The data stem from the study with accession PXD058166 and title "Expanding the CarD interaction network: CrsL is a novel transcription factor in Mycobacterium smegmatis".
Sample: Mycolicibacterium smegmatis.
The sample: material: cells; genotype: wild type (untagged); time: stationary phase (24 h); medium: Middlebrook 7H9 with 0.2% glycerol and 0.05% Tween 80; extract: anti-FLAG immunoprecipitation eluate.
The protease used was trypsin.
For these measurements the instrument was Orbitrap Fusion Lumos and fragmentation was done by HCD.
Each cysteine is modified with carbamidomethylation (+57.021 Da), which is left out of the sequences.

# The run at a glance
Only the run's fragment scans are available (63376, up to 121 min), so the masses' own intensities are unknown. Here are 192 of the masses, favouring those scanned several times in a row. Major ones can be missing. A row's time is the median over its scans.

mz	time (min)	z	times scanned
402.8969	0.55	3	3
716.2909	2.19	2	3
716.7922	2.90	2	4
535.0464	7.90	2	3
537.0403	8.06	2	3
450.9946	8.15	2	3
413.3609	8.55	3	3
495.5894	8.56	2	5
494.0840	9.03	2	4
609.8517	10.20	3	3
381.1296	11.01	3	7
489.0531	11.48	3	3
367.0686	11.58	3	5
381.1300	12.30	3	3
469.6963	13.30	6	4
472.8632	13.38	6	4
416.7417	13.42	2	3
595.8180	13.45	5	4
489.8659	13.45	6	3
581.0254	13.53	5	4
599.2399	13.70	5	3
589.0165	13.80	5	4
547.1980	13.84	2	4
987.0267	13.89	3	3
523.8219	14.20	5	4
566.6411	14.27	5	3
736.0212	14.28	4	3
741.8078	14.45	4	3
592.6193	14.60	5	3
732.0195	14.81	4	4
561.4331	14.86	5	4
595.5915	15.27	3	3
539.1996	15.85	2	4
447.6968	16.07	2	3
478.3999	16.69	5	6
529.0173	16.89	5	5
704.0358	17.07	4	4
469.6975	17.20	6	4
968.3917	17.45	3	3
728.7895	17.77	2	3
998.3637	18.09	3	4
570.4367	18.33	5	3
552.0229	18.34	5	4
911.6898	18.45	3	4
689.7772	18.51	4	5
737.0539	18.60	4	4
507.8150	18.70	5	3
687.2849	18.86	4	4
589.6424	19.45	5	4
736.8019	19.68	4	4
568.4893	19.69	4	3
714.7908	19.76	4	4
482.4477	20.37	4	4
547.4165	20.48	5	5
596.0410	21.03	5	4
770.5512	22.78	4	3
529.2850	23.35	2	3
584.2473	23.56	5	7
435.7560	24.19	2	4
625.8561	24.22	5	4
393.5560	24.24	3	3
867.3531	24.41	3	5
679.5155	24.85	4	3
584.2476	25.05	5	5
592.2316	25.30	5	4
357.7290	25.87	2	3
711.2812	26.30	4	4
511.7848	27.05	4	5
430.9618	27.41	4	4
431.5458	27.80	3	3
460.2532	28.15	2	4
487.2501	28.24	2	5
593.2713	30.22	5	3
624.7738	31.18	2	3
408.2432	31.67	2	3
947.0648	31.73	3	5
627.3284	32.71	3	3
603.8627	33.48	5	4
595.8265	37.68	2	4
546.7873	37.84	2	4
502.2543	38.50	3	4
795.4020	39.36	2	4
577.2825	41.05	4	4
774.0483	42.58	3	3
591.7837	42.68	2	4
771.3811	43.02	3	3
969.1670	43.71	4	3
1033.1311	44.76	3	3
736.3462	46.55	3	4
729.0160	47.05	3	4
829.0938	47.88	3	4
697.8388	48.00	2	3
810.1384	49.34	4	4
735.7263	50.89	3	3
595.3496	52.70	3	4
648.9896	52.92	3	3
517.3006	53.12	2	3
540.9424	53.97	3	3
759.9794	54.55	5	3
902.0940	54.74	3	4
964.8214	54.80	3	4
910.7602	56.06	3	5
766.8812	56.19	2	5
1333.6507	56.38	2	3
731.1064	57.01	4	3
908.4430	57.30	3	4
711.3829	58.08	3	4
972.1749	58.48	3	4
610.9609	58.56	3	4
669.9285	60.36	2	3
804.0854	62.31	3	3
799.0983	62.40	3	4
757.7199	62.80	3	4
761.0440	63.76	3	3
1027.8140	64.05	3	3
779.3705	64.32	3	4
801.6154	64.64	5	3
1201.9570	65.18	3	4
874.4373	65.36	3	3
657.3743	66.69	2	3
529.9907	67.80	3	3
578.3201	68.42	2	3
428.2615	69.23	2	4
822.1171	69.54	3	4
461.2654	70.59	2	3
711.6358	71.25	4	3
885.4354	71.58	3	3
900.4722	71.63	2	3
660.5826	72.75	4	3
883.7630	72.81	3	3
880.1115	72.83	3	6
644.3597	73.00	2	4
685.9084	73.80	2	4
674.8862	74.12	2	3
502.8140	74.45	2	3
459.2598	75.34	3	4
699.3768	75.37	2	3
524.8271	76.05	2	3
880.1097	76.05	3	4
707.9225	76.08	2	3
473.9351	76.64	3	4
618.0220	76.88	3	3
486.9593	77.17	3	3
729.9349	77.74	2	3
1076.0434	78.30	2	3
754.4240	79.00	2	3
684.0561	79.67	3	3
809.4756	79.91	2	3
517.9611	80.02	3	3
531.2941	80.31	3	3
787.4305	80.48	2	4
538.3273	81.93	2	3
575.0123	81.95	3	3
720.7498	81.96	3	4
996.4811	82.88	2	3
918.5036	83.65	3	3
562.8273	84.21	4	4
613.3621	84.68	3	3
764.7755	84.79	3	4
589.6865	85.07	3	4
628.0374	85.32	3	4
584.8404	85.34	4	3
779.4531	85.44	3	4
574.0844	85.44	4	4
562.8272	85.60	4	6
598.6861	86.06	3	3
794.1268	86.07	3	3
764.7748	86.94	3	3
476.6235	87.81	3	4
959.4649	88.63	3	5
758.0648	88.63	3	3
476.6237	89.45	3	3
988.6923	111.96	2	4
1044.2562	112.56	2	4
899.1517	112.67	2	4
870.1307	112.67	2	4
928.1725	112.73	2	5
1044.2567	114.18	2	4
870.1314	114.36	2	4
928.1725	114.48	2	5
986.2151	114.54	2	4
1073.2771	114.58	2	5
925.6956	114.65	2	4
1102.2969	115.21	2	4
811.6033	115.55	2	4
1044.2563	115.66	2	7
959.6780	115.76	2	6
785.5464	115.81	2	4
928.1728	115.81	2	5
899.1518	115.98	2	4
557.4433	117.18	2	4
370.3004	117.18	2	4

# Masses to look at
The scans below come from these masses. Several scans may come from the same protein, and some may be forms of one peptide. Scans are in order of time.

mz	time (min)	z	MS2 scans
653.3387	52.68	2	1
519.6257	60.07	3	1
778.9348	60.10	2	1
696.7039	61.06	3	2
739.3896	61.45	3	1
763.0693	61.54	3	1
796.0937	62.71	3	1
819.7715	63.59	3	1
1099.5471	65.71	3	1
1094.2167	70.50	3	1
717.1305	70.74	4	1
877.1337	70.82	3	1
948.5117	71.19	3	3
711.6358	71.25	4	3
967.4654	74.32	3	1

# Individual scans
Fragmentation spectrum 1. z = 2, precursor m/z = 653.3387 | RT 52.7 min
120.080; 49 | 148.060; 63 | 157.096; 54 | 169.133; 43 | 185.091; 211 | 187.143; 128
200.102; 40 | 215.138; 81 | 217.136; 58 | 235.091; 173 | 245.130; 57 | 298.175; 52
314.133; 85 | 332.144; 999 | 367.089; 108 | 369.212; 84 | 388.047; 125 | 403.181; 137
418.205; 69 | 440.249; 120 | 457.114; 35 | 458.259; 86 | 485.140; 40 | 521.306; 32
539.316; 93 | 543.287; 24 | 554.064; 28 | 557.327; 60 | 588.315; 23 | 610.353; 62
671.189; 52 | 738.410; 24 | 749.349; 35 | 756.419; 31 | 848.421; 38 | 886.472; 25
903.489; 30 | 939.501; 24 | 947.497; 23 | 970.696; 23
Fragment matches:
148.060	y1+
235.091	y2+
332.144	y3+
403.181	y4+
749.349	y7+
215.138	b2+
458.259	b5+
557.327	b6+
756.419	b8+
903.489	b9+
314.133	y3-H2O+
298.175	b3-H2O+
369.212	b4-H2O+
440.249	b5-H2O+
539.316	b6-H2O+
610.353	b7-H2O+
738.410	b8-H2O+
187.143	a2+
157.096	internal-PS-CO
185.091	internal-PS
200.102	internal-AQ
418.205	internal-AQFA
120.080	immonium F
Peptide call: TLTAAVAQFAPSE - secure
Protein: Nitrilase/cyanide hydratase and apolipoprotein N-acyltransferase (MSMEG_3347, A0QXL6)

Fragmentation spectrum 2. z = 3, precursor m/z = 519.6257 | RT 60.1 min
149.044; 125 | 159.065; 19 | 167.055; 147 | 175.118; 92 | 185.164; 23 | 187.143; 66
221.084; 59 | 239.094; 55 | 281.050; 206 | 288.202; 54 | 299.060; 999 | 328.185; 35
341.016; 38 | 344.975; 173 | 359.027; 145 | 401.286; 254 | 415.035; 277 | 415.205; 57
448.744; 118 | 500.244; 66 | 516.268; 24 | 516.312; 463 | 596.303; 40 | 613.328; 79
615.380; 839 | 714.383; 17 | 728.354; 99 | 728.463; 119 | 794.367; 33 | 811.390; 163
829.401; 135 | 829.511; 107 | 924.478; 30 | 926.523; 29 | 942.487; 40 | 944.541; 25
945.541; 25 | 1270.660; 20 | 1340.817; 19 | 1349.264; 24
Fragment matches:
175.118	y1+
288.202	y2+
401.286	y3+
516.312	y4+
615.380	y5+
728.463	y6+
829.511	y7+
944.541	y8+
500.244	b5+
613.328	b6+
728.354	b7+
829.401	b8+
415.205	b8++
942.487	b9+
926.523	y8-H2O+
596.303	b6-NH3+
811.390	b8-H2O+
924.478	b9-H2O+
328.185	internal-IVD
945.541	y8+ isotope
Peptide call: DKAANLDTIVDLLR - secure
Protein: Nitrilase/cyanide hydratase and apolipoprotein N-acyltransferase (MSMEG_3347, A0QXL6)

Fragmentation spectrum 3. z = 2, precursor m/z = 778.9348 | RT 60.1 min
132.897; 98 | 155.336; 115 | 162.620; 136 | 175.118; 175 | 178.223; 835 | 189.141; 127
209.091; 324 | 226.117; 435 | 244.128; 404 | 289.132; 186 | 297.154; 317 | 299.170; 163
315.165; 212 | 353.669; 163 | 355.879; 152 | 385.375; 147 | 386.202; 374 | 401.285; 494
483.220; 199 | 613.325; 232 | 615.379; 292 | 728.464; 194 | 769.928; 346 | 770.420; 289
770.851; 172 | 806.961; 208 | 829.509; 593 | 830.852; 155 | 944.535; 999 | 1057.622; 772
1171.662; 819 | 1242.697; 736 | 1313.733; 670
Same neutral mass as scan 2, at another charge and at about the same time. Recurring here: that scan's b6+, y1+, y3+, y5+, y6+, y7+ and y8+.
Fragment matches:
175.118	y1+
401.285	y3+
615.379	y5+
728.464	y6+
829.509	y7+
944.535	y8+
1057.622	y9+
1171.662	y10+
1242.697	y11+
1313.733	y12+
244.128	b2+
315.165	b3+
386.202	b4+
613.325	b6+
226.117	b2-H2O+
297.154	b3-H2O+
483.220	b5-NH3+
769.928	parent-H2O++
770.420	parent-NH3++
299.170	internal-ANL
Peptide call: DKAANLDTIVDLLR - secure
Protein: Nitrilase/cyanide hydratase and apolipoprotein N-acyltransferase (MSMEG_3347, A0QXL6)

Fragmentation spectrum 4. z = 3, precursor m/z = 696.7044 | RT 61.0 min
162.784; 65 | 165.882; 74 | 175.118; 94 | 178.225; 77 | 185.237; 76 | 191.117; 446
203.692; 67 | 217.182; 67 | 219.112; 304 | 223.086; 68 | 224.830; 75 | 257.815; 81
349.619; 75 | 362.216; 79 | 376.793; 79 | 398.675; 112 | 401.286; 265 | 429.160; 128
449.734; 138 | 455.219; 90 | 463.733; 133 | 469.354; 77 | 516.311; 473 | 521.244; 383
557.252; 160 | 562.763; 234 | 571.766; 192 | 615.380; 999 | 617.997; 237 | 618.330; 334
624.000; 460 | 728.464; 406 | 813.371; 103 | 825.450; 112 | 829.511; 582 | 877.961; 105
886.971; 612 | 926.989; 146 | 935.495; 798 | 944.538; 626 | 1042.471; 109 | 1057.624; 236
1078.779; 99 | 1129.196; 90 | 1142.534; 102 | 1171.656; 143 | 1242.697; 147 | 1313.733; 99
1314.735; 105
Compared with scan 2, the neutral mass is about 531.24 Da heavier. Recurring here: that scan's y1+, y3+, y4+, y5+, y6+, y7+ and y8+.
Fragment matches:
175.118	y1+
401.286	y3+
516.311	y4+
615.380	y5+
728.464	y6+
829.511	y7+
944.538	y8+
1057.624	y9+
1171.656	y10+
1242.697	y11+
1313.733	y12+
886.971	y16++
935.495	y17++
624.000	y17+++
219.112	b2+
877.961	y16-H2O++
926.989	y17-NH3++
191.117	a2+
429.160	internal-PSED
557.252	internal-PSEDK
1314.735	y12+ isotope
Peptide call: FAPSEDKAANLDTIVDLLR - secure
Protein: Nitrilase/cyanide hydratase and apolipoprotein N-acyltransferase (MSMEG_3347, A0QXL6)

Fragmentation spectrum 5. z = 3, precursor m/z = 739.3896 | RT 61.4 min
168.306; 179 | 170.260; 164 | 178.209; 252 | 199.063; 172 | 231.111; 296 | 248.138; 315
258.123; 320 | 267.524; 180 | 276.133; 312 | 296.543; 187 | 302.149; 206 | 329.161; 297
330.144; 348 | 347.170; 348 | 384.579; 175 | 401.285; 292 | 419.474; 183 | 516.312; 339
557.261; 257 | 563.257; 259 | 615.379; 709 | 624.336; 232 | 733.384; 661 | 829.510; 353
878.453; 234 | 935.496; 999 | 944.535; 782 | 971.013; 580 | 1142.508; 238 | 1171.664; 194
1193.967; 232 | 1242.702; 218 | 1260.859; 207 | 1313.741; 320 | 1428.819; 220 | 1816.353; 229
Relative to scan 4, the neutral mass is about 128.06 Da heavier. Recurring here: that scan's y4+, y5+, y7+, y8+, y10+, y11+, y12+ and y17++. Moved by the same mass: that scan's b2+ to 347.170 (b3+ here).
Fragment matches:
401.285	y3+
516.312	y4+
615.379	y5+
829.510	y7+
944.535	y8+
1171.664	y10+
1242.702	y11+
1313.741	y12+
935.496	y17++
971.013	y18++
276.133	b2+
347.170	b3+
878.453	y16-NH3++
258.123	b2-H2O+
329.161	b3-H2O+
330.144	b3-NH3+
1142.508	b11-NH3+
248.138	a2+
733.384	parent-H2O+++
Peptide call: QFAPSEDKAANLDTIVDLLR - secure
Protein: Nitrilase/cyanide hydratase and apolipoprotein N-acyltransferase (MSMEG_3347, A0QXL6)

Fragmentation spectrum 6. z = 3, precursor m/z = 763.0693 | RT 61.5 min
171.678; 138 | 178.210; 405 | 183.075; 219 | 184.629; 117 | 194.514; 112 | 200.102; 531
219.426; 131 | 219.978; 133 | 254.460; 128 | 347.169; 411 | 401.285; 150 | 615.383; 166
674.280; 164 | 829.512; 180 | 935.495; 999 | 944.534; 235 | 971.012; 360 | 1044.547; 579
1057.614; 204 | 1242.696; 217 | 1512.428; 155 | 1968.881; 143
Compared with scan 5, this peptide measures about 71.04 Da heavier. Shared peaks include that scan's y3+, y5+, y7+, y8+, y11+, y17++ and y18++. Shifted by that mass: that scan's b2+ to 347.169 (b3+ here).
Fragment matches:
401.285	y3+
615.383	y5+
829.512	y7+
944.534	y8+
1057.614	y9+
1242.696	y11+
935.495	y17++
971.012	y18++
1044.547	y19++
200.102	b2+
347.169	b3+
183.075	b2-NH3+
Peptide call: AQFAPSEDKAANLDTIVDLLR - probable
Protein: Nitrilase/cyanide hydratase and apolipoprotein N-acyltransferase (MSMEG_3347, A0QXL6)

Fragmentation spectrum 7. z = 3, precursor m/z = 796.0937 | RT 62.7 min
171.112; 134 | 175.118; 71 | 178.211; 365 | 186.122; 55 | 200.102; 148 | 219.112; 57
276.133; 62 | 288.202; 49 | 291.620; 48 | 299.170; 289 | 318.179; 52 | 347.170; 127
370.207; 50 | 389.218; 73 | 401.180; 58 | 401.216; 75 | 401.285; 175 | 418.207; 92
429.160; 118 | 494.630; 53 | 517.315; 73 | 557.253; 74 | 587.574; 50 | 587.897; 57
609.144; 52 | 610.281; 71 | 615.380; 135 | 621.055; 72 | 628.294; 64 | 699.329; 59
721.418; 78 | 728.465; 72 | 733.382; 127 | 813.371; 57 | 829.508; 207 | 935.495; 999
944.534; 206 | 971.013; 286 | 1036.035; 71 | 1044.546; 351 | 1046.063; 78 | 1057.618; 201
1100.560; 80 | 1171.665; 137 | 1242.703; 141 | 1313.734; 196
Against scan 6, this peptide measures about 99.07 Da heavier. The peaks in common include scan 6's y5+, y7+, y8+, y9+, y11+, y17++, y18++ and y19++. Shifted by that mass: scan 6's b2+ to 299.170 (b3+ here).
Fragment matches:
175.118	y1+
288.202	y2+
401.285	y3+
615.380	y5+
728.465	y6+
829.508	y7+
944.534	y8+
1057.618	y9+
1171.665	y10+
1242.703	y11+
1313.734	y12+
721.418	y13++
935.495	y17++
971.013	y18++
1044.546	y19++
171.112	b2+
299.170	b3+
1036.035	y19-NH3++
813.371	b8-NH3+
200.102	internal-AQ
219.112	internal-FA
276.133	internal-QF
347.170	internal-AQF
370.207	internal-AANL
418.207	internal-AQFA
429.160	internal-PSED
557.253	internal-PSEDK
628.294	internal-PSEDKA
Peptide call: VAQFAPSEDKAANLDTIVDLLR - secure
Protein: Nitrilase/cyanide hydratase and apolipoprotein N-acyltransferase (MSMEG_3347, A0QXL6)

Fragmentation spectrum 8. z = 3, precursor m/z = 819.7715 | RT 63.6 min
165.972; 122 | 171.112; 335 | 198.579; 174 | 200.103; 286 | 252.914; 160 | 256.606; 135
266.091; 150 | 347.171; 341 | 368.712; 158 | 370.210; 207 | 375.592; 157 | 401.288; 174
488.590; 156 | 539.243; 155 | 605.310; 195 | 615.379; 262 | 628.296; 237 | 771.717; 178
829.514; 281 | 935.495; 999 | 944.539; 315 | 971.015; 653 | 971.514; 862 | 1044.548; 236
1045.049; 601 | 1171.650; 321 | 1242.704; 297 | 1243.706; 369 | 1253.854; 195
Against scan 7, this peptide measures about 71.03 Da heavier. Recurring here: scan 7's y5+, y7+, y8+, y10+, y11+, y17++, y18++ and y19++. Shifted by that mass: scan 7's b3+ to 370.210 (b4+ here).
Fragment matches:
401.288	y3+
615.379	y5+
829.514	y7+
944.539	y8+
1171.650	y10+
1242.704	y11+
935.495	y17++
971.015	y18++
1044.548	y19++
171.112	b2+
370.210	b4+
200.103	internal-AQ
347.171	internal-AQF
628.296	internal-PSEDKA
971.514	y18++ isotope
1243.706	y11+ isotope
Peptide call: AVAQFAPSEDKAANLDTIVDLLR - secure
Protein: Nitrilase/cyanide hydratase and apolipoprotein N-acyltransferase (MSMEG_3347, A0QXL6)

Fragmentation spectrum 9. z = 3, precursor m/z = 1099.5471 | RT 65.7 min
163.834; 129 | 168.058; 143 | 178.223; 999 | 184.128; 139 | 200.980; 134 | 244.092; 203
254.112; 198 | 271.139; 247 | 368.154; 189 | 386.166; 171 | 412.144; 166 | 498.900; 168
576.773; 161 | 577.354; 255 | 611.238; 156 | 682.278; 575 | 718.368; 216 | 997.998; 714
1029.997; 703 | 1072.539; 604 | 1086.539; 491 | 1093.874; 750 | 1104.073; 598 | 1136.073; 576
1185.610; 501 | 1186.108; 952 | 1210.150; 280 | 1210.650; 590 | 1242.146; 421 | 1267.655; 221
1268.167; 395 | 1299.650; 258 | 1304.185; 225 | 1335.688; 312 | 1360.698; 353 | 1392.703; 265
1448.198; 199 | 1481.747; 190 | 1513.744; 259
Fragment matches:
577.354	y4+
576.773	y9++
1029.997	y17++
1086.539	y18++
1136.073	y19++
1185.610	y20++
1242.146	y21++
1299.650	y22++
1513.744	y26++
271.139	b3+
386.166	b4+
1335.688	b13+
997.998	y17-CH4SO++
1104.073	y19-CH4SO++
1210.150	y21-CH4SO++
1267.655	y22-CH4SO++
1481.747	y26-CH4SO++
254.112	b3-NH3+
368.154	b4-H2O+
611.238	b6-NH3+
682.278	b7-NH3+
1093.874	parent-NH3+++
244.092	internal-DQ
1186.108	y20++ isotope
1210.650	y21-CH4SO++ isotope
1268.167	y22-CH4SO++ isotope
Peptide call: QAADQNADLVVLPEYAVFTVPTM(ox)DDRFVR - probable
Protein: Nitrilase/cyanide hydratase and apolipoprotein N-acyltransferase (MSMEG_3347, A0QXL6)

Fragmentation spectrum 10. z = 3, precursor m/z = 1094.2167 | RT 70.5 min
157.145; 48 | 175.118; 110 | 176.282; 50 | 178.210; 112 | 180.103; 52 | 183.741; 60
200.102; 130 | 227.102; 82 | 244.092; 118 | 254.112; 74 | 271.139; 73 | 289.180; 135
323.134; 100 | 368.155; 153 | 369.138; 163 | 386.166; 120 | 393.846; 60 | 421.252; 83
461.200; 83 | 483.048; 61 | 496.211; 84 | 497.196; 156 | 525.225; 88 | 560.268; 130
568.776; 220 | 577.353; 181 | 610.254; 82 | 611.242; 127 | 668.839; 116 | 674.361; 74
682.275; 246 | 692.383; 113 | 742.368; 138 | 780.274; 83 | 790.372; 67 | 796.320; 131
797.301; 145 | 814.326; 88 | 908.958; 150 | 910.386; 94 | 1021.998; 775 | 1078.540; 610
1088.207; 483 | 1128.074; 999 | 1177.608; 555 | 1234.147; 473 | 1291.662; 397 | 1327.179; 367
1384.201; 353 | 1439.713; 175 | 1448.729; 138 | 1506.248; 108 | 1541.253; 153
Relative to scan 9, the neutral mass is about 15.99 Da lighter. The peaks in common include scan 9's b3+, b4+ and y4+. Shifted by that mass, divided by the ion's charge: scan 9's y9++ to 568.776, y17++ to 1021.998, y18++ to 1078.540, y19++ to 1128.074, y20++ to 1177.608.
Fragment matches:
175.118	y1+
421.252	y3+
577.353	y4+
289.180	y4++
692.383	y5+
568.776	y9++
668.839	y11++
742.368	y12++
908.958	y15++
1021.998	y17++
1078.540	y18++
1128.074	y19++
1177.608	y20++
1234.147	y21++
1291.662	y22++
1327.179	y23++
1384.201	y24++
1541.253	y27++
200.102	b2+
271.139	b3+
386.166	b4+
814.326	b8+
560.268	y9-NH3++
1439.713	y25-NH3++
254.112	b3-NH3+
368.155	b4-H2O+
369.138	b4-NH3+
496.211	b5-H2O+
497.196	b5-NH3+
610.254	b6-H2O+
611.242	b6-NH3+
682.275	b7-NH3+
796.320	b8-H2O+
797.301	b8-NH3+
910.386	b9-NH3+
1088.207	parent-H2O+++
227.102	internal-PE
244.092	internal-DQ
461.200	internal-PEYA
Peptide call: QAADQNADLVVLPEYAVFTVPTMDDRFVR - secure
Protein: Nitrilase/cyanide hydratase and apolipoprotein N-acyltransferase (MSMEG_3347, A0QXL6)

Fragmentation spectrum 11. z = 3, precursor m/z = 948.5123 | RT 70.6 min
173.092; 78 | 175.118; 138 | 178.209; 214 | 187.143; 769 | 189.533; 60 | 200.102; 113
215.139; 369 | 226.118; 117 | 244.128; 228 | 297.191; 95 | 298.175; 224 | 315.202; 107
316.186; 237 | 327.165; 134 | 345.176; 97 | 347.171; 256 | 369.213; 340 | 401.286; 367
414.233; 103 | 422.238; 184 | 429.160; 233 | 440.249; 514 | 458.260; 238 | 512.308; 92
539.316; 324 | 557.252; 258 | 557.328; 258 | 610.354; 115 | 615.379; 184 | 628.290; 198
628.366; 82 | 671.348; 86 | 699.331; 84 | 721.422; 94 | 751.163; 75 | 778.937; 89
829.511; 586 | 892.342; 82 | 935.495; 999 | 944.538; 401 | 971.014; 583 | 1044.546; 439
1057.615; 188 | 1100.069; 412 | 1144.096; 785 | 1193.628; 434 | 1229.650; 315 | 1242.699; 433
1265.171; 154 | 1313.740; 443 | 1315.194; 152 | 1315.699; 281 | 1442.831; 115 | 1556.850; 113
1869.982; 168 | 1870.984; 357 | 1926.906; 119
Against scan 8, the neutral mass is about 386.22 Da heavier. The peaks in common include scan 8's y3+, y5+, y7+, y8+, y11+, y17++, y18++ and y19++. Shifted by that mass: scan 8's b2+ to 557.328 (b6+ here).
Fragment matches:
175.118	y1+
401.286	y3+
615.379	y5+
829.511	y7+
944.538	y8+
1057.615	y9+
1242.699	y11+
1313.740	y12+
721.422	y13++
1556.850	y14+
778.937	y14++
1869.982	y17+
935.495	y17++
971.014	y18++
1044.546	y19++
1144.096	y21++
1193.628	y22++
1315.194	y25++
215.139	b2+
316.186	b3+
458.260	b5+
557.328	b6+
628.366	b7+
1100.069	y20-NH3++
298.175	b3-H2O+
369.213	b4-H2O+
440.249	b5-H2O+
539.316	b6-H2O+
610.354	b7-H2O+
187.143	a2+
173.092	internal-TA
200.102	internal-AQ
244.128	internal-DK
347.171	internal-AQF
429.160	internal-PSED
557.252	internal-PSEDK
628.290	internal-PSEDKA
1315.699	y25++ isotope
1870.984	y17+ isotope
Peptide call: TLTAAVAQFAPSEDKAANLDTIVDLLR - secure
Protein: Nitrilase/cyanide hydratase and apolipoprotein N-acyltransferase (MSMEG_3347, A0QXL6)

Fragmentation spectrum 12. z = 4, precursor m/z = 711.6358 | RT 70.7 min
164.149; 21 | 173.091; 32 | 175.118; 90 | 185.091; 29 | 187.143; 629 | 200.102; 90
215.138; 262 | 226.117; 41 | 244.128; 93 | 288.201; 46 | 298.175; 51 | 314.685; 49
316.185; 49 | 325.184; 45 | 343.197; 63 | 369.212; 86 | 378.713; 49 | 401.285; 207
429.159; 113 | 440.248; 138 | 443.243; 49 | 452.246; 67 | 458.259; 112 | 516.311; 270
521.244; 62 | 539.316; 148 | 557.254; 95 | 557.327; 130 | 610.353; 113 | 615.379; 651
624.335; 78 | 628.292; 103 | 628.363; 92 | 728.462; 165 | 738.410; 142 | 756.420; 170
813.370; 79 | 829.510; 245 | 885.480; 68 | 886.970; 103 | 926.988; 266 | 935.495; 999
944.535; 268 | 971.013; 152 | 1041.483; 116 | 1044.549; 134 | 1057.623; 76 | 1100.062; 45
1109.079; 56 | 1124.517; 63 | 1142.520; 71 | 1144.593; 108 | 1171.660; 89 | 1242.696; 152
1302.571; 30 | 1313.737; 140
Same neutral mass as scan 11, in a different charge state and at about the same time. The peaks in common include that scan's y7+, y8+, y9+, y11+, y12+, y17++, y18++ and y19++.
Fragment matches:
175.118	y1+
288.201	y2+
401.285	y3+
516.311	y4+
615.379	y5+
728.462	y6+
829.510	y7+
944.535	y8+
1057.623	y9+
1171.660	y10+
1242.696	y11+
1313.737	y12+
886.970	y16++
935.495	y17++
971.013	y18++
1044.549	y19++
215.138	b2+
316.185	b3+
458.259	b5+
557.327	b6+
628.363	b7+
756.420	b8+
926.988	y17-NH3++
1100.062	y20-NH3++
298.175	b3-H2O+
369.212	b4-H2O+
440.248	b5-H2O+
539.316	b6-H2O+
610.353	b7-H2O+
738.410	b8-H2O+
885.480	b9-H2O+
187.143	a2+
173.091	internal-TA
185.091	internal-PS
200.102	internal-AQ
244.128	internal-DK
343.197	internal-TAAV
429.159	internal-PSED
557.254	internal-PSEDK
628.292	internal-PSEDKA
Peptide call: TLTAAVAQFAPSEDKAANLDTIVDLLR - secure
Protein: Nitrilase/cyanide hydratase and apolipoprotein N-acyltransferase (MSMEG_3347, A0QXL6)

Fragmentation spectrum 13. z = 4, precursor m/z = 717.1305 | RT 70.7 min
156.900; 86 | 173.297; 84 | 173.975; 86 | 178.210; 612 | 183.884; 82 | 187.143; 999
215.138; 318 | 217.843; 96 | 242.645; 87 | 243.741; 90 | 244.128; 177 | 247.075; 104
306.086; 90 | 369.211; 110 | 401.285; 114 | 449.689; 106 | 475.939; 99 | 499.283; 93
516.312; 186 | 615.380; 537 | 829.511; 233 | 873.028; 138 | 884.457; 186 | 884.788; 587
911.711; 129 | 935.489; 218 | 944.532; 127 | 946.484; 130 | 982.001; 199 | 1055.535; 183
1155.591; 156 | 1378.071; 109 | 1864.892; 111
Fragment matches:
401.285	y3+
516.312	y4+
615.380	y5+
829.511	y7+
944.532	y8+
946.484	y17++
982.001	y18++
1055.535	y19++
884.457	y25+++
215.138	b2+
499.283	y4-NH3+
369.211	b4-H2O+
187.143	a2+
244.128	internal-DK
Peptide call: TLTAAVAQFAPSEDKAANLDTIVDLLR, carrying a sodium ion in place of a proton (+21.982 Da) at an undetermined site - uncertain
Protein: Nitrilase/cyanide hydratase and apolipoprotein N-acyltransferase (MSMEG_3347, A0QXL6), if the peptide is right

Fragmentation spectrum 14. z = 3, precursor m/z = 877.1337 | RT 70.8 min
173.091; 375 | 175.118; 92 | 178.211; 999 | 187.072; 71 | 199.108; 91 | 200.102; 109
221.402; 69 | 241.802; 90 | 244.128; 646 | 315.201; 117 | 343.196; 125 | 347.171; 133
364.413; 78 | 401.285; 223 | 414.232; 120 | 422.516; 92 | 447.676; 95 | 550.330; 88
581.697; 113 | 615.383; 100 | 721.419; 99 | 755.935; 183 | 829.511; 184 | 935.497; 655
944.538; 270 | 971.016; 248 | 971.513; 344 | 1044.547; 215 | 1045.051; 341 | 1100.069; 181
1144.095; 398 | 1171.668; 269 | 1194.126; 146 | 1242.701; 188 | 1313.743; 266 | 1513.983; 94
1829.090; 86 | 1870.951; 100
Relative to scan 8, this peptide measures about 172.09 Da heavier. Recurring here: scan 8's y5+, y7+, y8+, y10+, y11+, y17++, y18++ and y19++. Shifted by that mass: scan 8's b2+ to 343.196 (b4+ here).
Fragment matches:
175.118	y1+
401.285	y3+
615.383	y5+
829.511	y7+
944.538	y8+
1171.668	y10+
1242.701	y11+
1313.743	y12+
721.419	y13++
935.497	y17++
971.016	y18++
1044.547	y19++
1144.095	y21++
173.091	b2+
244.128	b3+
343.196	b4+
414.232	b5+
1100.069	y20-NH3++
315.201	a4+
200.102	internal-AQ
347.171	internal-AQF
971.513	y18++ isotope
1045.051	y19++ isotope
Peptide call: TAAVAQFAPSEDKAANLDTIVDLLR - secure
Protein: Nitrilase/cyanide hydratase and apolipoprotein N-acyltransferase (MSMEG_3347, A0QXL6)

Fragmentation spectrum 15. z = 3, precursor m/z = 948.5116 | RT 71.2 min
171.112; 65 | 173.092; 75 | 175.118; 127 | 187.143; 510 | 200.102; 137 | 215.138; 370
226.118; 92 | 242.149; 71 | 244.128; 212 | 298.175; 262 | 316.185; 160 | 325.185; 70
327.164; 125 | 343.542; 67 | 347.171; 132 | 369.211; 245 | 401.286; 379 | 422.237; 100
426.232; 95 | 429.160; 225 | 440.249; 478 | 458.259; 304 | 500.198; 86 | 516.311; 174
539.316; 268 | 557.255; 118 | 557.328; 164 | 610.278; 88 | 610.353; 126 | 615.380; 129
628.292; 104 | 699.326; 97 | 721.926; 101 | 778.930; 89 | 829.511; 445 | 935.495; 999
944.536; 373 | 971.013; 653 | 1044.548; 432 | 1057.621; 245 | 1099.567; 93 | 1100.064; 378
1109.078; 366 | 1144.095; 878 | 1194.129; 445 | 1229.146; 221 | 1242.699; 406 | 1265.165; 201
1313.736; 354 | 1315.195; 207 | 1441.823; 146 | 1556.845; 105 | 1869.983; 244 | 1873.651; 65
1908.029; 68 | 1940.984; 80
The same neutral mass as scan 12, at another charge and at about the same time. The peaks in common include scan 12's y7+, y8+, y9+, y11+, y12+, y17++, y18++ and y19++.
Fragment matches:
175.118	y1+
401.286	y3+
516.311	y4+
615.380	y5+
829.511	y7+
944.536	y8+
1057.621	y9+
1242.699	y11+
1313.736	y12+
1441.823	y13+
1556.845	y14+
778.930	y14++
1869.983	y17+
935.495	y17++
971.013	y18++
1044.548	y19++
1144.095	y21++
1229.146	y23++
1315.195	y25++
215.138	b2+
316.185	b3+
458.259	b5+
557.328	b6+
1099.567	y20-H2O++
1100.064	y20-NH3++
298.175	b3-H2O+
369.211	b4-H2O+
440.249	b5-H2O+
539.316	b6-H2O+
610.353	b7-H2O+
187.143	a2+
171.112	internal-AV
173.092	internal-TA
200.102	internal-AQ
242.149	internal-AAV
244.128	internal-DK
347.171	internal-AQF
429.160	internal-PSED
557.255	internal-PSEDK
628.292	internal-PSEDKA
Peptide call: TLTAAVAQFAPSEDKAANLDTIVDLLR - secure
Protein: Nitrilase/cyanide hydratase and apolipoprotein N-acyltransferase (MSMEG_3347, A0QXL6)

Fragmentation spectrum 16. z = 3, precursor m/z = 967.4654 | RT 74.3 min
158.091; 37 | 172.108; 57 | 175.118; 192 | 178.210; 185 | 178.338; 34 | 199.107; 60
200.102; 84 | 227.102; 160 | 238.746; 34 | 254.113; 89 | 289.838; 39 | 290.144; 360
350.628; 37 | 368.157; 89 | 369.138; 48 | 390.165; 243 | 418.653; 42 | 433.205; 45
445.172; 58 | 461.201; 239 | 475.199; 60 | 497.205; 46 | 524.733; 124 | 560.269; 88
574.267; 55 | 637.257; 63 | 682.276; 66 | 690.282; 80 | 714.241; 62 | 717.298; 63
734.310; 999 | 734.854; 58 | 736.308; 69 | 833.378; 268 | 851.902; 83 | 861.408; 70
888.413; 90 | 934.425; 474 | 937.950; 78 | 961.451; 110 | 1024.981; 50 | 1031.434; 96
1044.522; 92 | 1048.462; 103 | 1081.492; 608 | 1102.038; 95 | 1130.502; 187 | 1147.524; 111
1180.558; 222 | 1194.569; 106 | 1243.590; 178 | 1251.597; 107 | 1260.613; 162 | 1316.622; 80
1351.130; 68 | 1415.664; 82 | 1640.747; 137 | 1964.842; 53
Against scan 10, this peptide measures about 380.25 Da lighter. Shared peaks include that scan's b2+ and y1+. Moved by the same mass, divided by the ion's charge: that scan's y27++ to 1351.130 (y24++ here).
Fragment matches:
175.118	y1+
290.144	y2+
637.257	y5+
734.310	y6+
833.378	y7+
934.425	y8+
1081.492	y9+
1180.558	y10+
1251.597	y11+
1640.747	y14+
1351.130	y24++
200.102	b2+
1048.462	b10+
1147.524	b11+
1260.613	b12+
158.091	y1-NH3+
254.113	b3-NH3+
1031.434	b10-NH3+
1130.502	b11-NH3+
1243.590	b12-NH3+
172.108	a2+
961.451	parent-H2O+++
199.107	internal-PT
227.102	internal-PE
390.165	internal-PEY
445.172	internal-PTMD
461.201	internal-PEYA
560.269	internal-PEYAV
Peptide call: QAADQNADLVVLPEYAVFTVPTMDDR and a sodium ion in place of a proton (+21.982 Da), position not fixed by the fragments - probable
Protein: Nitrilase/cyanide hydratase and apolipoprotein N-acyltransferase (MSMEG_3347, A0QXL6)

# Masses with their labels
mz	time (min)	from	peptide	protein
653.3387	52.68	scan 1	TLTAAVAQFAPSE	Nitrilase/cyanide hydratase and apolipoprotein N-acyltransferase (A0QXL6)
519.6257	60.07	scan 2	DKAANLDTIVDLLR	Nitrilase/cyanide hydratase and apolipoprotein N-acyltransferase (A0QXL6)
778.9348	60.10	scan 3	DKAANLDTIVDLLR	Nitrilase/cyanide hydratase and apolipoprotein N-acyltransferase (A0QXL6)
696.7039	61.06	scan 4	FAPSEDKAANLDTIVDLLR	Nitrilase/cyanide hydratase and apolipoprotein N-acyltransferase (A0QXL6)
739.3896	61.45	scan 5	QFAPSEDKAANLDTIVDLLR	Nitrilase/cyanide hydratase and apolipoprotein N-acyltransferase (A0QXL6)
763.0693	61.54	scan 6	AQFAPSEDKAANLDTIVDLLR	Nitrilase/cyanide hydratase and apolipoprotein N-acyltransferase (A0QXL6)
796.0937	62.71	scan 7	VAQFAPSEDKAANLDTIVDLLR	Nitrilase/cyanide hydratase and apolipoprotein N-acyltransferase (A0QXL6)
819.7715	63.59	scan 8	AVAQFAPSEDKAANLDTIVDLLR	Nitrilase/cyanide hydratase and apolipoprotein N-acyltransferase (A0QXL6)
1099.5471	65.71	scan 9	QAADQNADLVVLPEYAVFTVPTM(ox)DDRFVR	Nitrilase/cyanide hydratase and apolipoprotein N-acyltransferase (A0QXL6)
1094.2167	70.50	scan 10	QAADQNADLVVLPEYAVFTVPTMDDRFVR	Nitrilase/cyanide hydratase and apolipoprotein N-acyltransferase (A0QXL6)
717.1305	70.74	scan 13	TLTAAVAQFAPSEDKAANLDTIVDLLR and a sodium ion in place of a proton (+21.982 Da), position not fixed by the fragments (only a guess)	Nitrilase/cyanide hydratase and apolipoprotein N-acyltransferase (A0QXL6), if the peptide is right
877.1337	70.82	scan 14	TAAVAQFAPSEDKAANLDTIVDLLR	Nitrilase/cyanide hydratase and apolipoprotein N-acyltransferase (A0QXL6)
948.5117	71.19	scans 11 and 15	TLTAAVAQFAPSEDKAANLDTIVDLLR	Nitrilase/cyanide hydratase and apolipoprotein N-acyltransferase (A0QXL6)
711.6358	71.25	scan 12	TLTAAVAQFAPSEDKAANLDTIVDLLR	Nitrilase/cyanide hydratase and apolipoprotein N-acyltransferase (A0QXL6)
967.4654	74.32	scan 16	QAADQNADLVVLPEYAVFTVPTMDDR and a sodium ion in place of a proton (+21.982 Da), position not fixed by the fragments	Nitrilase/cyanide hydratase and apolipoprotein N-acyltransferase (A0QXL6)

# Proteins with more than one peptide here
- Scans 1, 2, 3, 4, 5, 6, 7, 8, 9, 10, 11, 12, 14, 15 and 16: 11 peptides of Nitrilase/cyanide hydratase and apolipoprotein N-acyltransferase (MSMEG_3347, A0QXL6). These scans cover residues 2-57 of its 265 residues. Scan 13 may belong here too.